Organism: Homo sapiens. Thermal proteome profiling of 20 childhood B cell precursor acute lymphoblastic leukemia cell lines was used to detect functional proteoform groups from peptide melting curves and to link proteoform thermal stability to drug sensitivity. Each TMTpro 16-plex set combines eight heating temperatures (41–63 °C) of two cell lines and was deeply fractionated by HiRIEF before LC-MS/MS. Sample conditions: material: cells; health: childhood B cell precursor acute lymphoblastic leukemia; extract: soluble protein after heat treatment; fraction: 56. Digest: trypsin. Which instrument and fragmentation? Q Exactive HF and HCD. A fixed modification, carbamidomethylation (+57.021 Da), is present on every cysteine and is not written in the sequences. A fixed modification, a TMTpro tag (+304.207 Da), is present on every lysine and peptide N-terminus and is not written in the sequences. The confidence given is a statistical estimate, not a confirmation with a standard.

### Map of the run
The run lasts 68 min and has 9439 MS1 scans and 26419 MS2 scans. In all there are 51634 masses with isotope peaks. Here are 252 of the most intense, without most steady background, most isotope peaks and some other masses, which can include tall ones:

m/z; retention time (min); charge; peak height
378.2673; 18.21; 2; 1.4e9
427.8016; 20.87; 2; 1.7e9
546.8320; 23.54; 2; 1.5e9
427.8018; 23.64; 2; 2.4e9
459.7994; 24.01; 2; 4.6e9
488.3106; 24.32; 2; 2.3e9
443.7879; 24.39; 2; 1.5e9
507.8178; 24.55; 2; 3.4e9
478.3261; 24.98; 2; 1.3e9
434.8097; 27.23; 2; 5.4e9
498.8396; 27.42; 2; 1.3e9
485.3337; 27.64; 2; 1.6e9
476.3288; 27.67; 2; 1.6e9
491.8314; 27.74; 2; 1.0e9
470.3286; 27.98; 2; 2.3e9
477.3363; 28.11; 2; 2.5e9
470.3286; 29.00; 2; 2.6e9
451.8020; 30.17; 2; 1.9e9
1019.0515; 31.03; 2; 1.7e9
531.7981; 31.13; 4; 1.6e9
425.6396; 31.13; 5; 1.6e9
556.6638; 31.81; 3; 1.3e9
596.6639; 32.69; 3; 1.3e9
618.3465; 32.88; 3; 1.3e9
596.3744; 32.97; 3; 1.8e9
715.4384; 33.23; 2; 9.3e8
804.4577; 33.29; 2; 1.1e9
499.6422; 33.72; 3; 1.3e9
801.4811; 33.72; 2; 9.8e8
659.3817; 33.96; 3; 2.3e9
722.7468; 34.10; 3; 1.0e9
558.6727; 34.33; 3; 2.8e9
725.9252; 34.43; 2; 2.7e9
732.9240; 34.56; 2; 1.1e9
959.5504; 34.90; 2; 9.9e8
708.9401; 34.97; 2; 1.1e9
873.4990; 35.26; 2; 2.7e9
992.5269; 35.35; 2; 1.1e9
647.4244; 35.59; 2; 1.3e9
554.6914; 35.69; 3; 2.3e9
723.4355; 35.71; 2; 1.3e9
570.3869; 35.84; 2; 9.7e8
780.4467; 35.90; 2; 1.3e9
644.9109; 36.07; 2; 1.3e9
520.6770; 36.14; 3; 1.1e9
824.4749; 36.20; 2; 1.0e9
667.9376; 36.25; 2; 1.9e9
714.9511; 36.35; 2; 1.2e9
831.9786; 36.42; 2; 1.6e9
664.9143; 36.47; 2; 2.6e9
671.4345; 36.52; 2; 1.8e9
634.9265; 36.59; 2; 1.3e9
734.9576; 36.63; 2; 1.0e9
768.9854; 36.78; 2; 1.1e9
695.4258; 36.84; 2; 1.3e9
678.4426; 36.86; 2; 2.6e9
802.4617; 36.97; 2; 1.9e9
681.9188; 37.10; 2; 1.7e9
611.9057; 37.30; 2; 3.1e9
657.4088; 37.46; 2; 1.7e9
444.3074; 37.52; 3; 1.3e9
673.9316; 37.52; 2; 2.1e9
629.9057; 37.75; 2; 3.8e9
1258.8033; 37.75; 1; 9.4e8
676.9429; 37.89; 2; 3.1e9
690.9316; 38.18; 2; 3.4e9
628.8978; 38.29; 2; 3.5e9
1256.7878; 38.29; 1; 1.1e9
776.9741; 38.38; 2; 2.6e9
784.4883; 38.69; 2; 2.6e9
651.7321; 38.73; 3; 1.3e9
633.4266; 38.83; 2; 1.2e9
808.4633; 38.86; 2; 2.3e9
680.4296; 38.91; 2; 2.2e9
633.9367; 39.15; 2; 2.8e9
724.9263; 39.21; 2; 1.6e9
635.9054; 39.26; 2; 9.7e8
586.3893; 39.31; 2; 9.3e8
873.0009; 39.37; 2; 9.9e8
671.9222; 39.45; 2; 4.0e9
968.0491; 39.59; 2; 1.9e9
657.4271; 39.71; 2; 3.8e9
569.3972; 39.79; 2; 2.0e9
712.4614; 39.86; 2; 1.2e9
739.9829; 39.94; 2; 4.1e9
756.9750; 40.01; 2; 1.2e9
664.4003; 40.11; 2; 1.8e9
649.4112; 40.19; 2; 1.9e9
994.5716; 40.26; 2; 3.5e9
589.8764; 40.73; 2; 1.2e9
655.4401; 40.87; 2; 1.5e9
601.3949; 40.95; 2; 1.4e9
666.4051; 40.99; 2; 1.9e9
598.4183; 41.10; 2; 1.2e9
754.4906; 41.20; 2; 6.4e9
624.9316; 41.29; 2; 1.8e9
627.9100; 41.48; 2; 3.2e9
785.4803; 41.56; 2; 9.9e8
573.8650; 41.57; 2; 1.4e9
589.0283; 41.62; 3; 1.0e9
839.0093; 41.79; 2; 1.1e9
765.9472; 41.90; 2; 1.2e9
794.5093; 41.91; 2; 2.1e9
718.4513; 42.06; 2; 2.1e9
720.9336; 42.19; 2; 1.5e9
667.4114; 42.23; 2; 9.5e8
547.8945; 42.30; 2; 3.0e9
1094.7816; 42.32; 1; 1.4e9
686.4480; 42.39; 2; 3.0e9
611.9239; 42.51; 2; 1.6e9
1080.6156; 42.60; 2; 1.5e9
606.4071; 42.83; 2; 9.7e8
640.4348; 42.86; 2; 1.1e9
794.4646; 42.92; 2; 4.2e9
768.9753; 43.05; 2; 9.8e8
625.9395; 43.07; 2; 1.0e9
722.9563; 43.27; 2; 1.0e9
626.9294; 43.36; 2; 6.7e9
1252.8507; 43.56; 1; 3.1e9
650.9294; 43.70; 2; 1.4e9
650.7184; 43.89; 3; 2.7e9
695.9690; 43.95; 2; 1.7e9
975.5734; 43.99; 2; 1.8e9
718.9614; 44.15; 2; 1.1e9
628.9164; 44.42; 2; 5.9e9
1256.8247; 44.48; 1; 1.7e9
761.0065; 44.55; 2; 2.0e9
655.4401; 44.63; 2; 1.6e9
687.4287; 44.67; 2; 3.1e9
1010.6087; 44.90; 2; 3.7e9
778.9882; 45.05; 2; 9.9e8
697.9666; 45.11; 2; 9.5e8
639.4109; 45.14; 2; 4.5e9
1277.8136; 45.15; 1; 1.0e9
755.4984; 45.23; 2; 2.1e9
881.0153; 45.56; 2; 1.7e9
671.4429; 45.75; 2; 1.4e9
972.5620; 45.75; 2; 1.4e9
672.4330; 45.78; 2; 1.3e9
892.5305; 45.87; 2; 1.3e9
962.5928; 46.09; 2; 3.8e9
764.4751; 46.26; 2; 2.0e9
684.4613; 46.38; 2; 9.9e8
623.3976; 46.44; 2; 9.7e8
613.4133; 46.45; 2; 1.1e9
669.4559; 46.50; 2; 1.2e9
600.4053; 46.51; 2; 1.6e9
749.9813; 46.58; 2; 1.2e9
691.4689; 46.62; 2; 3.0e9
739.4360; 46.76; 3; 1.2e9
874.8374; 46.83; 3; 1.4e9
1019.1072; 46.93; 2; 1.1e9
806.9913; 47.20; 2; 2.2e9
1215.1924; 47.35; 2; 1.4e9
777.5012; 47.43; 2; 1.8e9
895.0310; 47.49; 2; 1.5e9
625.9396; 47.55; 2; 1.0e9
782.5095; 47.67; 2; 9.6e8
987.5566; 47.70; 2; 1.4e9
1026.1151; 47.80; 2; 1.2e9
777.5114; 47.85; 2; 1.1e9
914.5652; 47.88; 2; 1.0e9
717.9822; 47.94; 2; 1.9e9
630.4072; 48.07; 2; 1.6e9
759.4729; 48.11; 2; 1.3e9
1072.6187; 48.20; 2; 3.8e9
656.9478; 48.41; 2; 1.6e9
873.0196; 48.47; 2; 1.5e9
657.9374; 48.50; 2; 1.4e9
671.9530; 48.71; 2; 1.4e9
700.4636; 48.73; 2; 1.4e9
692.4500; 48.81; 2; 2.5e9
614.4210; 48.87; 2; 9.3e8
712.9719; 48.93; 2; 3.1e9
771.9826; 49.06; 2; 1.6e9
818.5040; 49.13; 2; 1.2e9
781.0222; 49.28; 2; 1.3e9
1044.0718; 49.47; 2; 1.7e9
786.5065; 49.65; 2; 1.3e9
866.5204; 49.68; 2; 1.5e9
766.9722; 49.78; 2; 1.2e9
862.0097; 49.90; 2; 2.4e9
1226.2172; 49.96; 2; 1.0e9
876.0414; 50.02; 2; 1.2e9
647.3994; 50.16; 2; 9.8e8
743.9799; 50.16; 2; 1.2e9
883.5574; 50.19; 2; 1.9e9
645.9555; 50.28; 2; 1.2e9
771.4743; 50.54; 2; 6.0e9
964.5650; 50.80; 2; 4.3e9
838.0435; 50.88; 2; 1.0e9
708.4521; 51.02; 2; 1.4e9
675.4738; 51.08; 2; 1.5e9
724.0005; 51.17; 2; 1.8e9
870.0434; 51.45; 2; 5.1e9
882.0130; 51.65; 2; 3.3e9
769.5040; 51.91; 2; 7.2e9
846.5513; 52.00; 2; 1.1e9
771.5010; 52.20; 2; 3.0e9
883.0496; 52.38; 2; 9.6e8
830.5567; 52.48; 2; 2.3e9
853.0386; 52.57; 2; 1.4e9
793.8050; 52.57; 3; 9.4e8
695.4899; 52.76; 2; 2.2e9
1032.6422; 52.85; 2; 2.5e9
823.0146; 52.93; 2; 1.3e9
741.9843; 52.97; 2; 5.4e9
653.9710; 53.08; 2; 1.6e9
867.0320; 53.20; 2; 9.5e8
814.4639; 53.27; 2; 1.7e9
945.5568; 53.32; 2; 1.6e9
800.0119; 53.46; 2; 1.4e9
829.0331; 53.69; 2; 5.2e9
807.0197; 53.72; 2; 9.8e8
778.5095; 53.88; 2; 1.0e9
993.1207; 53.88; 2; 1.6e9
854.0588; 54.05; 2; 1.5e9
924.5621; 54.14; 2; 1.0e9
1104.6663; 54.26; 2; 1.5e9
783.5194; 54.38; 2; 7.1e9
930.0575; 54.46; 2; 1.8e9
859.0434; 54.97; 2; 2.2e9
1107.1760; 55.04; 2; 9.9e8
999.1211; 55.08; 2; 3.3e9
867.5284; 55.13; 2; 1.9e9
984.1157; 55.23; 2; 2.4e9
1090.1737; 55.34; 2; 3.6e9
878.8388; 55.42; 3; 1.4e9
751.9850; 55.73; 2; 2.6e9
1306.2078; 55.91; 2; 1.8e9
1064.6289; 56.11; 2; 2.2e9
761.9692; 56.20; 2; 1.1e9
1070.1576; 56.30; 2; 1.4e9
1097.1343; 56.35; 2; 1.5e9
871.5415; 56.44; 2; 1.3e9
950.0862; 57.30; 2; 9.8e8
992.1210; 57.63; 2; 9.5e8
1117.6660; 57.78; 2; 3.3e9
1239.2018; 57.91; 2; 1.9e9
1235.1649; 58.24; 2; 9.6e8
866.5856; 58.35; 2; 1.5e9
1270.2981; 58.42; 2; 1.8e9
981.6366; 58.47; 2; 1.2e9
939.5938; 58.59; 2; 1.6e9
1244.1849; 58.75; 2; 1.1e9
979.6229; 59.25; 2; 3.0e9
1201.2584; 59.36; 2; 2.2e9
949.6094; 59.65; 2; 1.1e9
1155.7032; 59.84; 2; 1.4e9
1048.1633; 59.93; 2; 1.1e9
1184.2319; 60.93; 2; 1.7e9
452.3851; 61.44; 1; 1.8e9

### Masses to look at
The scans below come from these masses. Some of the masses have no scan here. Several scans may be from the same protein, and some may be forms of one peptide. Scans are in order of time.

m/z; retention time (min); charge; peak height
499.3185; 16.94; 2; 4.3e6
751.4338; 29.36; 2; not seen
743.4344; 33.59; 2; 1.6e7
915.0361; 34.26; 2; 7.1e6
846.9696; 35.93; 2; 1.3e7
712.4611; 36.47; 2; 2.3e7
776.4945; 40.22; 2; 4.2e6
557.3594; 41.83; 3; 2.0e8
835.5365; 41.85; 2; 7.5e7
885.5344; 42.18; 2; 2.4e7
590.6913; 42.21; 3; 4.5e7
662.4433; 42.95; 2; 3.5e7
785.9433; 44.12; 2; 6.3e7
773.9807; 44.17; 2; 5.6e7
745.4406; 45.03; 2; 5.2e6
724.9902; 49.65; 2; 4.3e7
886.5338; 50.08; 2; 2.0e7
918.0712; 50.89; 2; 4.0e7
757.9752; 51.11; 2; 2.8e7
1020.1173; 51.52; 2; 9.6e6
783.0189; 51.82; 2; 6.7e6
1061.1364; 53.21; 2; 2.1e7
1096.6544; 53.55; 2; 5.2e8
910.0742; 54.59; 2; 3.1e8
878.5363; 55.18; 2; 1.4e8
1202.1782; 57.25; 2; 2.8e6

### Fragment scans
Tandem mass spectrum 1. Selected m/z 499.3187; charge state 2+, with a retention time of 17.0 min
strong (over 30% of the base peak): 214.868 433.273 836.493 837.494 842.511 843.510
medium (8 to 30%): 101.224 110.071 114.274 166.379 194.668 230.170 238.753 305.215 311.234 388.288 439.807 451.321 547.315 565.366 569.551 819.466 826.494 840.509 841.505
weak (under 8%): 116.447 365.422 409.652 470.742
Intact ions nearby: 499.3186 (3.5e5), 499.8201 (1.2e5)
Peak annotations: none made
Interpretation: unknown

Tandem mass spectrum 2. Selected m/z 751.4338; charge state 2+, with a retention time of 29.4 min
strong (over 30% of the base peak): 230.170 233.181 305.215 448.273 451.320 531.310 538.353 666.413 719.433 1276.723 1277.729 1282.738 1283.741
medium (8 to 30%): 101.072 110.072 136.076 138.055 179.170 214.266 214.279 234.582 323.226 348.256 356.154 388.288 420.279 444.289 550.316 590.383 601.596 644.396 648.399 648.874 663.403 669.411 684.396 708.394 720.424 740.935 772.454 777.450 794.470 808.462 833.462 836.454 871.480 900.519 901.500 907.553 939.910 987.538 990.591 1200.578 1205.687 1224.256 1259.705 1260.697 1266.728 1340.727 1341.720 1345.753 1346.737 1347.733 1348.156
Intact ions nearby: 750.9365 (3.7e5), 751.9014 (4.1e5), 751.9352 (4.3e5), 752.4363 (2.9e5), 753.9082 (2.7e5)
Peak annotations:
mz,ion
451.320,y1+ +K
538.353,y2+ +S
666.413,y3+ +Q
794.470,y4+ +Q
907.553,y5+ +L
448.273,b1+ +E(me)
708.394,b3+ +M(ox)L
836.454,b4+ +Q
648.399,y3-H2O+
777.450,y4-NH3+
990.591,y6-CH4SO+
531.310,b2-CH4SO+
644.396,b3-CH4SO+
772.454,b4-CH4SO+
987.538,b6-CH4SO+
420.279,a1+
808.462,a4+
719.433,parent-CH4SO++
101.072,immonium Q
305.215,whole tag
Interpretation: E(me)M(ox)LQQSK
Probability correct: 90%
Could also be: nothing close

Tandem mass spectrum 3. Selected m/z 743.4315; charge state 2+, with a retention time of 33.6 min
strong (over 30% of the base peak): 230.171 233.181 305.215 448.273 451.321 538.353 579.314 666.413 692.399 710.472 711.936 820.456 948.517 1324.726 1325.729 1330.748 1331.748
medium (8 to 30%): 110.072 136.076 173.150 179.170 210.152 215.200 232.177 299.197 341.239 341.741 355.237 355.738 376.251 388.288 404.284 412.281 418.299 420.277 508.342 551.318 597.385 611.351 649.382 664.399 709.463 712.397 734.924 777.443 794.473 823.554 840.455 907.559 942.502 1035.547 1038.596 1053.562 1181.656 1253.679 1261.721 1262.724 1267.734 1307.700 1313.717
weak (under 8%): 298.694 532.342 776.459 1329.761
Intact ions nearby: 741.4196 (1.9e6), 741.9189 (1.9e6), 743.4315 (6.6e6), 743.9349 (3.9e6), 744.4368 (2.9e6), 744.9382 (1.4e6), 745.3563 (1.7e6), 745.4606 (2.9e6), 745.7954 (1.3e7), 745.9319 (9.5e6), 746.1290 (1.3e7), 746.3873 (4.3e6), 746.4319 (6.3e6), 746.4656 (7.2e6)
Relative to scan 2, this peptide measures about 16.00 Da lighter. The peaks in common include scan 2's b1+, y1+, y2+, y3+, y4+ and y5+. Shifted by that mass: scan 2's b3+ to 692.399, b4+ to 820.456.
Peak annotations:
mz,ion
451.321,y1+ +K
538.353,y2+ +S
666.413,y3+ +Q
794.473,y4+ +Q
907.559,y5+ +L
1038.596,y6+ +M
448.273,b1+ +E(me)
579.314,b2+ +M
692.399,b3+ +L
820.456,b4+ +Q
948.517,b5+ +Q
1035.547,b6+ +S
649.382,y3-NH3+
776.459,y4-H2O+
777.443,y4-NH3+
420.277,a1+
551.318,a2+
664.399,a3+
734.924,parent-NH3++
305.215,whole tag
Interpretation: E(me)MLQQSK
Probability correct: 90%
Could also be: nothing close

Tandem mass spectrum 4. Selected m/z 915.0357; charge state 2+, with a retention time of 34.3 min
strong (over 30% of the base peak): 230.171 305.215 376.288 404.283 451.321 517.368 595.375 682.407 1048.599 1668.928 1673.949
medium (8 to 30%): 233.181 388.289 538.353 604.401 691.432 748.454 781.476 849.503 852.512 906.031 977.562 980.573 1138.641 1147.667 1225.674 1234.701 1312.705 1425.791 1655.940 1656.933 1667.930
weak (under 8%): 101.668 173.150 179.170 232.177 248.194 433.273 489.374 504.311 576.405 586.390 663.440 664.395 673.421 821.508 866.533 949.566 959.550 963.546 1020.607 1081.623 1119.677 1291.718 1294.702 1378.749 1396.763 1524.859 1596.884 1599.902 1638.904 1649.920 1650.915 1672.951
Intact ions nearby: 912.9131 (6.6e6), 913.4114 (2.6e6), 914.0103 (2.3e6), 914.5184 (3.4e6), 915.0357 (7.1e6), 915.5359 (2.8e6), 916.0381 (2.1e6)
Peak annotations:
mz,ion
451.321,y1+ +K
538.353,y2+ +S
595.375,y3+ +G
682.407,y4+ +S
781.476,y5+ +V
852.512,y6+ +A
980.573,y7+ +Q
1081.623,y8+ +T
1138.641,y9+ +G
1225.674,y10+ +S
1312.705,y11+ +S
1425.791,y12+ +L
404.283,b1+ +V
517.368,b2+ +L
604.401,b3+ +S
691.432,b4+ +S
748.454,b5+ +G
849.503,b6+ +T
977.562,b7+ +Q
1048.599,b8+ +A
1147.667,b9+ +V
1234.701,b10+ +S
1291.718,b11+ +G
1378.749,b12+ +S
664.395,y4-H2O+
963.546,y7-NH3+
1294.702,y11-H2O+
586.390,b3-H2O+
673.421,b4-H2O+
959.550,b7-H2O+
376.288,a1+
489.374,a2+
576.405,a3+
663.440,a4+
821.508,a6+
949.566,a7+
1020.607,a8+
1119.677,a9+
906.031,parent-H2O++
305.215,whole tag
Interpretation: VLSSGTQAVSGSK
Probability correct: 99%
Could also be: nothing close

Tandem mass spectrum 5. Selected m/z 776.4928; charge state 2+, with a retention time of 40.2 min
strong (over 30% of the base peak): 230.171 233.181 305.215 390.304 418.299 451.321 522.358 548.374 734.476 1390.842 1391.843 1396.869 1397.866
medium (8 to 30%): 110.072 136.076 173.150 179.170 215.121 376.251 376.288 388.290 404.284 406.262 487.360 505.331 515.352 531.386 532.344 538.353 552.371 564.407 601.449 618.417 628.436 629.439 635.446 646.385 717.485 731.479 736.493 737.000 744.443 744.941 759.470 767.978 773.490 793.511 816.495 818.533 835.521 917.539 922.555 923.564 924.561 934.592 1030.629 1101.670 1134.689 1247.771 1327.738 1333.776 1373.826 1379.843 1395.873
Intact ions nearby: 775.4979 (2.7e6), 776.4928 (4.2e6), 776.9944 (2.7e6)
Peak annotations:
mz,ion
451.321,y1+ +K
522.358,y2+ +A
635.446,y3+ +I
736.493,y4+ +T
793.511,y5+ +G
1134.689,y8+ +NNL
418.299,b1+ +I
532.344,b2+ +N
646.385,b3+ +N
759.470,b4+ +L
816.495,b5+ +G
917.539,b6+ +T
1030.629,b7+ +I
1101.670,b8+ +A
505.331,y2-NH3+
618.417,y3-NH3+
390.304,a1+
731.479,a4+
767.978,parent-NH3++
305.215,whole tag
Interpretation: INNLGTIAK
Probability correct: 99%
Could also be: nothing close

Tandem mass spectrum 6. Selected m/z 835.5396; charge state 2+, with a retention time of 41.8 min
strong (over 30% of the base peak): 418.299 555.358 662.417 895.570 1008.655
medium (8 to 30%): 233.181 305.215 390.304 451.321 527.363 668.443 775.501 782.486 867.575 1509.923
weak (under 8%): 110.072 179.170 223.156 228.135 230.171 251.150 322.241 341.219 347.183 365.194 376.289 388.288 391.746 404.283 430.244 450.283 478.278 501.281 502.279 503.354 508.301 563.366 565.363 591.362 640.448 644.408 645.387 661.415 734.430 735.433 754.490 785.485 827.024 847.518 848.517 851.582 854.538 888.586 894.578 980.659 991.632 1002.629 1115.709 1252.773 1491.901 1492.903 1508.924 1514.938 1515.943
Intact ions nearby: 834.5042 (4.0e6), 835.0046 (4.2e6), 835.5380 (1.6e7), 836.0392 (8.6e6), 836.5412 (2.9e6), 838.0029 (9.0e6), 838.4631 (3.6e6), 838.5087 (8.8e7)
Peak annotations:
mz,ion
451.321,y1+ +K
565.363,y2+ +N
662.417,y3+ +P
775.501,y4+ +I
888.586,y5+ +L
1002.629,y6+ +N
1115.709,y7+ +I
1252.773,y8+ +H
418.299,b1+ +L
555.358,b2+ +H
668.443,b3+ +I
782.486,b4+ +N
391.746,b4++
895.570,b5+ +L
1008.655,b6+ +I
644.408,y3-H2O+
645.387,y3-NH3+
991.632,b6-NH3+
390.304,a1+
527.363,a2+
640.448,a3+
754.490,a4+
867.575,a5+
980.659,a6+
827.024,parent-NH3++
223.156,HI-CO internal
228.135,IN internal
251.150,HI internal
341.219,INL internal
365.194,HIN internal
478.278,HINL internal
110.072,immonium H
305.215,whole tag
Interpretation: LHINLIPNK
Probability correct: 99%
Could also be: nothing close

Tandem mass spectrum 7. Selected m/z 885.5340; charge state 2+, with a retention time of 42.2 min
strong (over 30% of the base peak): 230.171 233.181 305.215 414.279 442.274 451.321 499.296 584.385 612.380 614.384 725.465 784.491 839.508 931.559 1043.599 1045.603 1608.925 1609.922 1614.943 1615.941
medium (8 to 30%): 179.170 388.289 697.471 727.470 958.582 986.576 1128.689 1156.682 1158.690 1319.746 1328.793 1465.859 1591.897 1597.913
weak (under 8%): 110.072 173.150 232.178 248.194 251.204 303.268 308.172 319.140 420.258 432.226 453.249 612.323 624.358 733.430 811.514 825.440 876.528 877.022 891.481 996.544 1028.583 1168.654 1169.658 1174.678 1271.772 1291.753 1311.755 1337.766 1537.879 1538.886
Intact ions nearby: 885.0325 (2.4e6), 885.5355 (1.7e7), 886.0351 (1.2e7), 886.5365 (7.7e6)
Peak annotations:
mz,ion
451.321,y1+ +K
614.384,y2+ +Y
727.470,y3+ +I
784.491,y4+ +G
931.559,y5+ +F
1045.603,y6+ +N
1158.690,y7+ +I
1271.772,y8+ +L
1328.793,y9+ +G
442.274,b1+ +H
499.296,b2+ +G
612.380,b3+ +L
725.465,b4+ +I
839.508,b5+ +N
420.258,b5++
986.576,b6+ +F
1043.599,b7+ +G
1156.682,b8+ +I
1319.746,b9+ +Y
1028.583,y6-NH3+
1311.755,y9-NH3+
414.279,a1+
584.385,a3+
697.471,a4+
811.514,a5+
958.582,a6+
1128.689,a8+
1291.753,a9+
876.528,parent-H2O++
877.022,parent-NH3++
319.140,NFG internal
432.226,INFG internal
110.072,immonium H
305.215,whole tag
Interpretation: HGLINFGIYK
Probability correct: 99%
Could also be: nothing close

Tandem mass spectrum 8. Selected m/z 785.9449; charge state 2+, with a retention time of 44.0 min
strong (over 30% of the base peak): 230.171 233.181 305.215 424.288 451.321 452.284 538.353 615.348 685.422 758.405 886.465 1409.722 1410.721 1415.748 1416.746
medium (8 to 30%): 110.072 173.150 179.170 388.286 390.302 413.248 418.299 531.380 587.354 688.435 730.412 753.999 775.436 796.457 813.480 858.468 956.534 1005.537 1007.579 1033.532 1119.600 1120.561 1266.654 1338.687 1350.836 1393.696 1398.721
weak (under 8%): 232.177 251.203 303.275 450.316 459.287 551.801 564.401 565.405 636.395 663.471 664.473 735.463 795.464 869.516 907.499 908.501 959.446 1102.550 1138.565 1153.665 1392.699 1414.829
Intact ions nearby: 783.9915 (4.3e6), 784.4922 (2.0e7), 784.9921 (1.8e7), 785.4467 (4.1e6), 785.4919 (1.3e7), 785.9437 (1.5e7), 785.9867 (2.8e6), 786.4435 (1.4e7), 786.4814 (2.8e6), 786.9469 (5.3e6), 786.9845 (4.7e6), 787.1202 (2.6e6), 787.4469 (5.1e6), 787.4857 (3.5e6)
Peak annotations:
mz,ion
451.321,y1+ +K
538.353,y2+ +S
685.422,y3+ +F
813.480,y4+ +Q
956.534,y5+ +E(me)
1119.600,y6+ +Y
452.284,b1+ +F
615.348,b2+ +Y
758.405,b3+ +E(me)
886.465,b4+ +Q
1033.532,b5+ +F
1120.561,b6+ +S
795.464,y4-H2O+
796.457,y4-NH3+
1102.550,b6-H2O+
424.288,a1+
587.354,a2+
730.412,a3+
858.468,a4+
1005.537,a5+
305.215,whole tag
Interpretation: FYE(me)QFSK
Probability correct: 90%
Could also be: nothing close

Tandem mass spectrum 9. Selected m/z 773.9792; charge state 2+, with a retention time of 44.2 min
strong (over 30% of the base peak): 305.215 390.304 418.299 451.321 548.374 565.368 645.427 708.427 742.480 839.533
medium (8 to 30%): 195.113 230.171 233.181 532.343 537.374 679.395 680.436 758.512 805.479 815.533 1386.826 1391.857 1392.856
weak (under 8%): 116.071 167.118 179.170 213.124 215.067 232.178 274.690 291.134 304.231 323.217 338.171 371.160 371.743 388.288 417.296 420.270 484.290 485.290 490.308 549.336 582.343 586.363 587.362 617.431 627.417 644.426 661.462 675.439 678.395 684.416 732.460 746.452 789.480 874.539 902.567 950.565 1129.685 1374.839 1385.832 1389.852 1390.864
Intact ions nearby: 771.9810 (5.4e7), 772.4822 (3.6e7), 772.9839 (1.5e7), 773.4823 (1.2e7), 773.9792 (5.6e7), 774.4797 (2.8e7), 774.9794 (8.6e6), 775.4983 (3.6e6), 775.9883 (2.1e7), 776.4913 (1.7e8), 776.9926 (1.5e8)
Peak annotations:
mz,ion
451.321,y1+ +K
548.374,y2+ +P
645.427,y3+ +P
742.480,y4+ +P
371.743,y4++
839.533,y5+ +P
420.270,y5++
418.299,b1+ +I
565.368,b2+ +F
708.427,b3+ +E(me)
805.479,b4+ +P
627.417,y3-H2O+
390.304,a1+
537.374,a2+
680.436,a3+
167.118,PP-CO internal
195.113,PP internal
291.134,FE(me) internal
338.171,E(me)PP internal
305.215,whole tag
Interpretation: IFE(me)PPPPK
Probability correct: 90%
Could also be: nothing close

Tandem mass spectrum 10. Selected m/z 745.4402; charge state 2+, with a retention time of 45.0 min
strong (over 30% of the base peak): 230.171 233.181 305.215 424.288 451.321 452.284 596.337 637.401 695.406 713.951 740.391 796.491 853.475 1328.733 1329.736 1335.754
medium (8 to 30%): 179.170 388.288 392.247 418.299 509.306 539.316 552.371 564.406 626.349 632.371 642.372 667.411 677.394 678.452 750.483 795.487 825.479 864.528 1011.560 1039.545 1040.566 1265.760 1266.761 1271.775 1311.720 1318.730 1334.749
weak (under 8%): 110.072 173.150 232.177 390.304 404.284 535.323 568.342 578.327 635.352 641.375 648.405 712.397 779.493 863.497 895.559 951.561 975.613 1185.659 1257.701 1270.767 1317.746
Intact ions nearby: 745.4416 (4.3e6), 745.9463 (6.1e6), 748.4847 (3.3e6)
Peak annotations:
mz,ion
451.321,y1+ +K
637.401,y2+ +W
750.483,y3+ +L
864.528,y4+ +N
951.561,y5+ +S
392.247,b1+ +S
539.316,b2+ +F
626.349,b3+ +S
740.391,b4+ +N
853.475,b5+ +L
1039.545,b6+ +W
712.397,a4+
825.479,a5+
1011.560,a6+
305.215,whole tag
Interpretation: SFSNLWK
Probability correct: 99%
Could also be: nothing close

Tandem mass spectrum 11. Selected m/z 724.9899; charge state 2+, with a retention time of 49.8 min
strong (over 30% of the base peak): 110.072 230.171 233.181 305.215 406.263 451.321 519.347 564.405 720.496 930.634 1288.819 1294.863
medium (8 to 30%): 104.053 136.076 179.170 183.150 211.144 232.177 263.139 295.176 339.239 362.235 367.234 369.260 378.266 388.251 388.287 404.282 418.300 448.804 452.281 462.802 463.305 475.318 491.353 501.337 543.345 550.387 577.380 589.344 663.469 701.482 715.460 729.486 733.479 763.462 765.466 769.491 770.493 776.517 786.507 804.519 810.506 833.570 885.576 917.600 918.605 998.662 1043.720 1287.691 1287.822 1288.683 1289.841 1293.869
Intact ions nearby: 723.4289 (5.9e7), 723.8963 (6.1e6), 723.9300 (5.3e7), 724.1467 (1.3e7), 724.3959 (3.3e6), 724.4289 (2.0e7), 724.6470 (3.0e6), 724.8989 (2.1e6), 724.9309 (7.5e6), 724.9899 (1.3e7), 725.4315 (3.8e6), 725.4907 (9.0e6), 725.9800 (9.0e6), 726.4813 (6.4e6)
Peak annotations:
mz,ion
451.321,y1+ +K
564.405,y2+ +L
663.469,y3+ +V
720.496,y4+ +G
930.634,y6+ +PL
1043.720,y7+ +L
406.263,b1+ +T
519.347,b2+ +L
729.486,b4+ +PL
786.507,b5+ +G
885.576,b6+ +V
998.662,b7+ +L
501.337,b2-H2O+
378.266,a1+
491.353,a2+
183.150,LP-CO internal
211.144,LP internal
367.234,PLGV internal
305.215,whole tag
Interpretation: TLPLGVLK
Probability correct: 99%
Could also be: nothing close

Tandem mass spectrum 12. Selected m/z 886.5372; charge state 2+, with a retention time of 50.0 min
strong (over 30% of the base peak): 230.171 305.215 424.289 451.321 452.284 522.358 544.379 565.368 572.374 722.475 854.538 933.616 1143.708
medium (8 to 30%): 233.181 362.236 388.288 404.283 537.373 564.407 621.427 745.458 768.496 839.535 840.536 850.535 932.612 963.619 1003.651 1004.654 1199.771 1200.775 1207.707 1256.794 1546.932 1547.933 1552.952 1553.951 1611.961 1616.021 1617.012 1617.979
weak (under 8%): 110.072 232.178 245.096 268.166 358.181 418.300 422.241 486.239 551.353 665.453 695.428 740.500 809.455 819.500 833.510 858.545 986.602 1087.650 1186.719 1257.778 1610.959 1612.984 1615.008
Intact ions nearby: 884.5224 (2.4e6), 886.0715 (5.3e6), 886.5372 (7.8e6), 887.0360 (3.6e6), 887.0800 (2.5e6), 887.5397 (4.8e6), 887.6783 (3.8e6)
Peak annotations:
mz,ion
451.321,y1+ +K
522.358,y2+ +A
621.427,y3+ +V
722.475,y4+ +T
850.535,y5+ +Q
963.619,y6+ +L
1207.707,y8+ +PM(ox)
452.284,b1+ +F
565.368,b2+ +L
809.455,b4+ +PM(ox)
833.510,y5-NH3+
1143.708,y8-CH4SO+
1256.794,y9-CH4SO+
745.458,b4-CH4SO+
858.545,b5-CH4SO+
986.602,b6-CH4SO+
1087.650,b7-CH4SO+
1186.719,b8-CH4SO+
424.289,a1+
537.373,a2+
854.538,parent-CH4SO++
358.181,LPM(ox) internal
486.239,PM(ox)LQ internal
305.215,whole tag
Interpretation: FLPM(ox)LQTVAK
Probability correct: 99%
Could also be: nothing close

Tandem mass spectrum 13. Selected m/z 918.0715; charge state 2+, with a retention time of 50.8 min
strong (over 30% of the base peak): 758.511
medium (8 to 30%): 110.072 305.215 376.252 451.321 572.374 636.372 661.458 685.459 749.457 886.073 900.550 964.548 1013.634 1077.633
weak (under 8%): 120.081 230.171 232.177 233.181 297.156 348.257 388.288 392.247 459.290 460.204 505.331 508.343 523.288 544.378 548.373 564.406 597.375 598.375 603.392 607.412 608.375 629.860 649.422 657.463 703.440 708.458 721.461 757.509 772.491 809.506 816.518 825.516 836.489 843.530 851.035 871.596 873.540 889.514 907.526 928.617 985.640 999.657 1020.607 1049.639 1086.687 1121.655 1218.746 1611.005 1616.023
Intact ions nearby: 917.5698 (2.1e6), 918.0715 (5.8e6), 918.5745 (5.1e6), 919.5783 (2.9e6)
Peak annotations:
mz,ion
451.321,y1+ +K
564.406,y2+ +L
661.458,y3+ +P
758.511,y4+ +P
871.596,y5+ +L
928.617,y6+ +G
999.657,y7+ +A
1086.687,y8+ +S
376.252,b1+ +A
523.288,b2+ +M(ox)
636.372,b3+ +L
749.457,b4+ +I
836.489,b5+ +S
907.526,b6+ +A
964.548,b7+ +G
1077.633,b8+ +L
459.290,b2-CH4SO+
572.374,b3-CH4SO+
685.459,b4-CH4SO+
772.491,b5-CH4SO+
843.530,b6-CH4SO+
889.514,b6-H2O+
900.550,b7-CH4SO+
1013.634,b8-CH4SO+
348.257,a1+
608.375,a3+
721.461,a4+
1049.639,a8+
886.073,parent-CH4SO++
305.215,whole tag
Interpretation: AM(ox)LISAGLPPLK
Probability correct: 99%
Could also be: nothing close

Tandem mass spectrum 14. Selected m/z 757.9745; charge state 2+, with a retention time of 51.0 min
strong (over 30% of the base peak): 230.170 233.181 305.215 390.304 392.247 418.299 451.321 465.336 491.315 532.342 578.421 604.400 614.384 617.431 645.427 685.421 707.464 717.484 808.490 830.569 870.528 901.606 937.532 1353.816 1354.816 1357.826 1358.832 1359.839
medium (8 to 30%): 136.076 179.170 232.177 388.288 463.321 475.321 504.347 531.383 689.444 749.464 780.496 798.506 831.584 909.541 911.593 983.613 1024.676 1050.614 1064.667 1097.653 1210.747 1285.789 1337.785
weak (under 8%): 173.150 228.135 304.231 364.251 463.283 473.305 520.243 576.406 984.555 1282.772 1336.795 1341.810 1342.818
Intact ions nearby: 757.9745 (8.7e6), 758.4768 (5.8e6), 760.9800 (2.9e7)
Peak annotations: none made
Interpretation: none found

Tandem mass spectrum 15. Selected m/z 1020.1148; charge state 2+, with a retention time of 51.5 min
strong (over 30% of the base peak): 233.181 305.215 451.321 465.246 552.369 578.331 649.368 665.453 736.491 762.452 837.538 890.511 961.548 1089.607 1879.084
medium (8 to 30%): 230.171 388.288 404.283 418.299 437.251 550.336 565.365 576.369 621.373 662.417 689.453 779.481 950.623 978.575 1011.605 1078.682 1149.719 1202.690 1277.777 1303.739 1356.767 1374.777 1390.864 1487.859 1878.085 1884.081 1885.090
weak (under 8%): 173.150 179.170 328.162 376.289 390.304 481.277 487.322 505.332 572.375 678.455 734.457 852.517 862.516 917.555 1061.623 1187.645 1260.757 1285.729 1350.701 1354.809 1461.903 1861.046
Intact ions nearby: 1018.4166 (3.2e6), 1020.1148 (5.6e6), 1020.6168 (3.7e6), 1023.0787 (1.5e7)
Peak annotations:
mz,ion
451.321,y1+ +K
552.369,y2+ +T
665.453,y3+ +L
736.491,y4+ +A
837.538,y5+ +T
950.623,y6+ +I
1078.682,y7+ +Q
1149.719,y8+ +A
1277.777,y9+ +Q
1390.864,y10+ +L
1461.903,y11+ +A
465.246,b1+ +C
578.331,b2+ +L
649.368,b3+ +A
762.452,b4+ +L
890.511,b5+ +Q
961.548,b6+ +A
1089.607,b7+ +Q
1202.690,b8+ +I
1303.739,b9+ +T
1374.777,b10+ +A
1487.859,b11+ +L
1260.757,y9-NH3+
779.481,y12-NH3++
1285.729,b9-H2O+
1356.767,b10-H2O+
437.251,a1+
550.336,a2+
621.373,a3+
734.457,a4+
862.516,a5+
1011.605,parent-NH3++
328.162,QAQ internal
305.215,whole tag
Interpretation: CLALQAQITALTK
Probability correct: 99%
Could also be: nothing close

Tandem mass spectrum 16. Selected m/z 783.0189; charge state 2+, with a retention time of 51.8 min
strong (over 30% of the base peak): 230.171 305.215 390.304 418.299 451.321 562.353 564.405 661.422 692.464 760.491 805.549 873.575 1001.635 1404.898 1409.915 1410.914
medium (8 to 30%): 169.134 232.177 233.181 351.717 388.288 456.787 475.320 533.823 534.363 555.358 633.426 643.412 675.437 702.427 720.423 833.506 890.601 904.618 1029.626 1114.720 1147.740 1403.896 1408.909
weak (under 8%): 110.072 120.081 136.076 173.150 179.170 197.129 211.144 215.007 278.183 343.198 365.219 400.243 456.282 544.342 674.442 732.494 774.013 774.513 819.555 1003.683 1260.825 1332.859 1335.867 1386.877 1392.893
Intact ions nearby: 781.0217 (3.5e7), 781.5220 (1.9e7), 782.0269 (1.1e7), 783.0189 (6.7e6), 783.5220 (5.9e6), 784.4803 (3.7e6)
Peak annotations:
mz,ion
451.321,y1+ +K
564.405,y2+ +L
692.464,y3+ +Q
805.549,y4+ +L
904.618,y5+ +V
1003.683,y6+ +V
1147.740,y8+ +GS
418.299,b1+ +L
475.320,b2+ +G
562.353,b3+ +S
661.422,b4+ +V
760.491,b5+ +V
873.575,b6+ +L
1001.635,b7+ +Q
1114.720,b8+ +L
675.437,y3-NH3+
544.342,b3-H2O+
643.412,b4-H2O+
390.304,a1+
534.363,a3+
633.426,a4+
732.494,a5+
774.013,parent-H2O++
774.513,parent-NH3++
343.198,GSVV internal
305.215,whole tag
Interpretation: LGSVVLQLK
Probability correct: 99%
Could also be: nothing close

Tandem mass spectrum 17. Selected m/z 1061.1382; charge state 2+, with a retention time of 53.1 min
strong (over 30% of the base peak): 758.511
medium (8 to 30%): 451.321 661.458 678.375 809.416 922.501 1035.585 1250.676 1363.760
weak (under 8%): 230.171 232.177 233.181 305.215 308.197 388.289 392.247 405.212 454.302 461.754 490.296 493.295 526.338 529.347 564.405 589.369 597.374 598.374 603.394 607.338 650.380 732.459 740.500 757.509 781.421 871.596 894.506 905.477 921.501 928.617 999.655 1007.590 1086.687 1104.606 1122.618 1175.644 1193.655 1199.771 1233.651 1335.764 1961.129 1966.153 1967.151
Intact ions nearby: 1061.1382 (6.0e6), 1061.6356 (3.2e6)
Relative to scan 13, this peptide measures about 286.13 Da heavier. Recurring here: that scan's y1+, y2+, y3+, y4+, y5+, y6+, y7+ and y8+. Shifted by that mass: scan 13's b2+ to 809.416 (b5+ here), b3+ to 922.501 (b6+ here), b4+ to 1035.585 (b7+ here), b5+ to 1122.618 (b8+ here), b6+ to 1193.655 (b9+ here).
Peak annotations:
mz,ion
451.321,y1+ +K
564.405,y2+ +L
661.458,y3+ +P
758.511,y4+ +P
871.596,y5+ +L
928.617,y6+ +G
999.655,y7+ +A
1086.687,y8+ +S
1199.771,y9+ +I
392.247,b1+ +S
493.295,b2+ +T
607.338,b3+ +N
678.375,b4+ +A
809.416,b5+ +M
922.501,b6+ +L
1035.585,b7+ +I
1122.618,b8+ +S
1193.655,b9+ +A
1250.676,b10+ +G
1363.760,b11+ +L
740.500,y4-H2O+
905.477,b6-NH3+
1104.606,b8-H2O+
1175.644,b9-H2O+
1233.651,b10-NH3+
650.380,a4+
781.421,a5+
894.506,a6+
1007.590,a7+
1335.764,a11+
308.197,LPP internal
305.215,whole tag
Interpretation: STNAMLISAGLPPLK
Probability correct: 99%
Could also be: nothing close

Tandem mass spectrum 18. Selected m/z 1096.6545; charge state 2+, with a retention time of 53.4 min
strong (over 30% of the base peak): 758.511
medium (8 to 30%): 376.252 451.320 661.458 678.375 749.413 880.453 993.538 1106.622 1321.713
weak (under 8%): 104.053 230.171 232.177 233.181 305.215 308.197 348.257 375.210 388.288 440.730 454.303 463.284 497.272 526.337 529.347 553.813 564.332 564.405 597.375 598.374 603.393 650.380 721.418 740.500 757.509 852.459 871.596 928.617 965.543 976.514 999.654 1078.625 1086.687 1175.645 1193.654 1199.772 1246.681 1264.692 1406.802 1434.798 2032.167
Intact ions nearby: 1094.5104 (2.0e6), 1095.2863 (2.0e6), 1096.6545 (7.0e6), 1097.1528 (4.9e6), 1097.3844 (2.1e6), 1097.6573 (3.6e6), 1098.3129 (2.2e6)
Against scan 17, this peptide measures about 71.03 Da heavier. Recurring here: that scan's y2+, y3+, y4+, y5+, y6+, y7+, y8+ and y9+. Shifted by that mass: that scan's b1+ to 463.284 (b2+ here), b2+ to 564.332 (b3+ here), b3+ to 678.375 (b4+ here), b4+ to 749.413 (b5+ here), b5+ to 880.453 (b6+ here).
Peak annotations:
mz,ion
451.320,y1+ +K
564.405,y2+ +L
661.458,y3+ +P
758.511,y4+ +P
871.596,y5+ +L
928.617,y6+ +G
999.654,y7+ +A
1086.687,y8+ +S
1199.772,y9+ +I
376.252,b1+ +A
463.284,b2+ +S
564.332,b3+ +T
678.375,b4+ +N
749.413,b5+ +A
880.453,b6+ +M
993.538,b7+ +L
1106.622,b8+ +I
1193.654,b9+ +S
1264.692,b10+ +A
1321.713,b11+ +G
1434.798,b12+ +L
740.500,y4-H2O+
976.514,b7-NH3+
1175.645,b9-H2O+
1246.681,b10-H2O+
348.257,a1+
650.380,a4+
721.418,a5+
852.459,a6+
965.543,a7+
1078.625,a8+
1406.802,a12+
308.197,LPP internal
104.053,immonium M
305.215,whole tag
Interpretation: ASTNAMLISAGLPPLK
Probability correct: 99%
Could also be: nothing close

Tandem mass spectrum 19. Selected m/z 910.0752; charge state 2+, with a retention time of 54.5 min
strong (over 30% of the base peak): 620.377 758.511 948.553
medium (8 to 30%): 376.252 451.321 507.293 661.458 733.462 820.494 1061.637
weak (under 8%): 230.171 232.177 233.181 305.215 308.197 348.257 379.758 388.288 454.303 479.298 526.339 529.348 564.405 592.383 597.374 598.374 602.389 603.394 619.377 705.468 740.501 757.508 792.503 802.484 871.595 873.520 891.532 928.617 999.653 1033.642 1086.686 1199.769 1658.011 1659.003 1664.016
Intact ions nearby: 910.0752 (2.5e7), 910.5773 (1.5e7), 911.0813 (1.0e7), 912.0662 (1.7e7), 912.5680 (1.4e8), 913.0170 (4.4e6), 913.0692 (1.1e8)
Against scan 13, the neutral mass is about 15.99 Da lighter. The peaks in common include that scan's y1+, y2+, y3+, y4+, y5+, y6+, y7+ and y8+. Moved by the same mass: scan 13's b2+ to 507.293, b3+ to 620.377, b4+ to 733.462, b5+ to 820.494, b6+ to 891.532.
Peak annotations:
mz,ion
451.321,y1+ +K
564.405,y2+ +L
661.458,y3+ +P
758.511,y4+ +P
871.595,y5+ +L
928.617,y6+ +G
999.653,y7+ +A
1086.686,y8+ +S
1199.769,y9+ +I
376.252,b1+ +A
507.293,b2+ +M
620.377,b3+ +L
733.462,b4+ +I
820.494,b5+ +S
891.532,b6+ +A
948.553,b7+ +G
1061.637,b8+ +L
740.501,y4-H2O+
802.484,b5-H2O+
873.520,b6-H2O+
348.257,a1+
479.298,a2+
592.383,a3+
705.468,a4+
792.503,a5+
1033.642,a8+
308.197,LPP internal
305.215,whole tag
Interpretation: AMLISAGLPPLK
Probability correct: 99%
Could also be: nothing close

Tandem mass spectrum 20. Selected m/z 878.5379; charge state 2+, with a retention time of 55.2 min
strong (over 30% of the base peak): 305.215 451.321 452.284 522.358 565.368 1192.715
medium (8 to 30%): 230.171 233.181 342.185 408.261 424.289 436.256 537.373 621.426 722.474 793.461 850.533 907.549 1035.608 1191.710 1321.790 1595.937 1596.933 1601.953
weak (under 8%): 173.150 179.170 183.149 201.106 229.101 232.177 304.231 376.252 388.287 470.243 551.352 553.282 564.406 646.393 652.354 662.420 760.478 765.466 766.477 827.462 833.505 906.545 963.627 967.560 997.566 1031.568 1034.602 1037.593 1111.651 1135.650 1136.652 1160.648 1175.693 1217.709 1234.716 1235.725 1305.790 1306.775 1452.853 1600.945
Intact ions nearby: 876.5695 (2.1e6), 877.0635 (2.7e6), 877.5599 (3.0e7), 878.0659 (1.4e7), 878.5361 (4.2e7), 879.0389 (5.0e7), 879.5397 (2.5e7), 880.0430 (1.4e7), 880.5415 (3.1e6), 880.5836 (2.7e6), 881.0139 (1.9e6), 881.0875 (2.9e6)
Compared with scan 12, this peptide measures about 16.00 Da lighter. Shared peaks include scan 12's b1+, b2+, y1+, y2+, y3+, y4+ and y5+. Moved by the same mass: scan 12's b4+ to 793.461, y8+ to 1191.710.
Peak annotations:
mz,ion
451.321,y1+ +K
522.358,y2+ +A
621.426,y3+ +V
722.474,y4+ +T
850.533,y5+ +Q
1191.710,y8+ +PML
452.284,b1+ +F
565.368,b2+ +L
662.420,b3+ +P
793.461,b4+ +M
906.545,b5+ +L
1034.602,b6+ +Q
1135.650,b7+ +T
1234.716,b8+ +V
833.505,y5-NH3+
424.289,a1+
537.373,a2+
765.466,a4+
201.106,PM-CO internal
229.101,PM internal
342.185,LPM internal
470.243,PMLQ internal
305.215,whole tag
Interpretation: FLPMLQTVAK
Probability correct: 99%
Could also be: nothing close

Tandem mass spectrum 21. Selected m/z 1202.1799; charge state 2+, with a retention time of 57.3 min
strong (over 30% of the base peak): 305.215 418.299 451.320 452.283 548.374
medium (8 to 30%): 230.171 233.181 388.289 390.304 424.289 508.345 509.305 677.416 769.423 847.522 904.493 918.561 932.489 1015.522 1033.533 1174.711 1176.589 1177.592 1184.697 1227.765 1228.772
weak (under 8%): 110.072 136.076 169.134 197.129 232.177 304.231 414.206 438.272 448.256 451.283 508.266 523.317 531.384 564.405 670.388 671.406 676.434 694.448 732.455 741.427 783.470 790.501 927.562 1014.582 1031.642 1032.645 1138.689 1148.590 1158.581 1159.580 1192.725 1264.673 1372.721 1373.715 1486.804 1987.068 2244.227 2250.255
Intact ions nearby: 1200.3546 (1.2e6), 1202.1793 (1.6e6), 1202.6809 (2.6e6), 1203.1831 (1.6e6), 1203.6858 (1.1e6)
Peak annotations: none made
Interpretation: unassigned

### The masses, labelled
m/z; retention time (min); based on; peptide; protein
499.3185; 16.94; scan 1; not assigned; -
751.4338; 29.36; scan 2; E(me)M(ox)LQQSK; HSP90AA1 (or a close relative)
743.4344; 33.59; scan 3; E(me)MLQQSK; HSP90AA1 (or a close relative)
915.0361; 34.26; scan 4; VLSSGTQAVSGSK; WDR77
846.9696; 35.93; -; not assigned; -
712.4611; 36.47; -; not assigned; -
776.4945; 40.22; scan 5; INNLGTIAK; HSP90AA1 (or a close relative)
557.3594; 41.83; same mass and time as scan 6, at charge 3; LHINLIPNK; HSP90AA1 (or a close relative)
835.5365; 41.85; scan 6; LHINLIPNK; HSP90AA1 (or a close relative)
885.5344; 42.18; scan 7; HGLINFGIYK; KDM1A
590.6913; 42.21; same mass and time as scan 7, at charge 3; HGLINFGIYK; KDM1A
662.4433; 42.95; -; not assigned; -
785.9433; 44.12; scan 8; FYE(me)QFSK; HSP90AA1
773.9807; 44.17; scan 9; IFE(me)PPPPK; DHX15
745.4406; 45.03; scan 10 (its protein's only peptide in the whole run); SFSNLWK; ZNF574 (rests on one peptide)
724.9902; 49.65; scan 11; TLPLGVLK; KDM1A
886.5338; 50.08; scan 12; FLPM(ox)LQTVAK; MYL6
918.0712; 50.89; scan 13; AM(ox)LISAGLPPLK; DHX15
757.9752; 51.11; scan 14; not assigned; -
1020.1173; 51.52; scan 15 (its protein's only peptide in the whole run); CLALQAQITALTK; FKBP15 (rests on one peptide)
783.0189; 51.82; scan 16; LGSVVLQLK; DHX15
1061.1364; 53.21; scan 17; STNAMLISAGLPPLK; DHX15
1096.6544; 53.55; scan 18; ASTNAMLISAGLPPLK; DHX15
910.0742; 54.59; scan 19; AMLISAGLPPLK; DHX15
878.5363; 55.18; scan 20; FLPMLQTVAK; MYL6
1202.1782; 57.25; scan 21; not assigned; -

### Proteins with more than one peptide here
- Scans 2, 3, 5, 6 and 8: 4 peptides of Heat shock protein HSP 90-alpha (HSP90AA1, P07900). These scans cover residues 76-84, 104-112, 401-407 and 437-443 of its 732 residues. 3 of the peptides could also come from a close relative.
- Scans 7 and 11: 2 peptides of Lysine-specific histone demethylase 1A (KDM1A, O60341). These scans cover residues 259-268 and 624-631 of its 852 residues.
- Scans 9, 13, 16, 17, 18 and 19: 5 peptides of ATP-dependent RNA helicase DHX15 (DHX15, O43143). These scans cover residues 63-78, 400-407 and 507-515 of its 795 residues.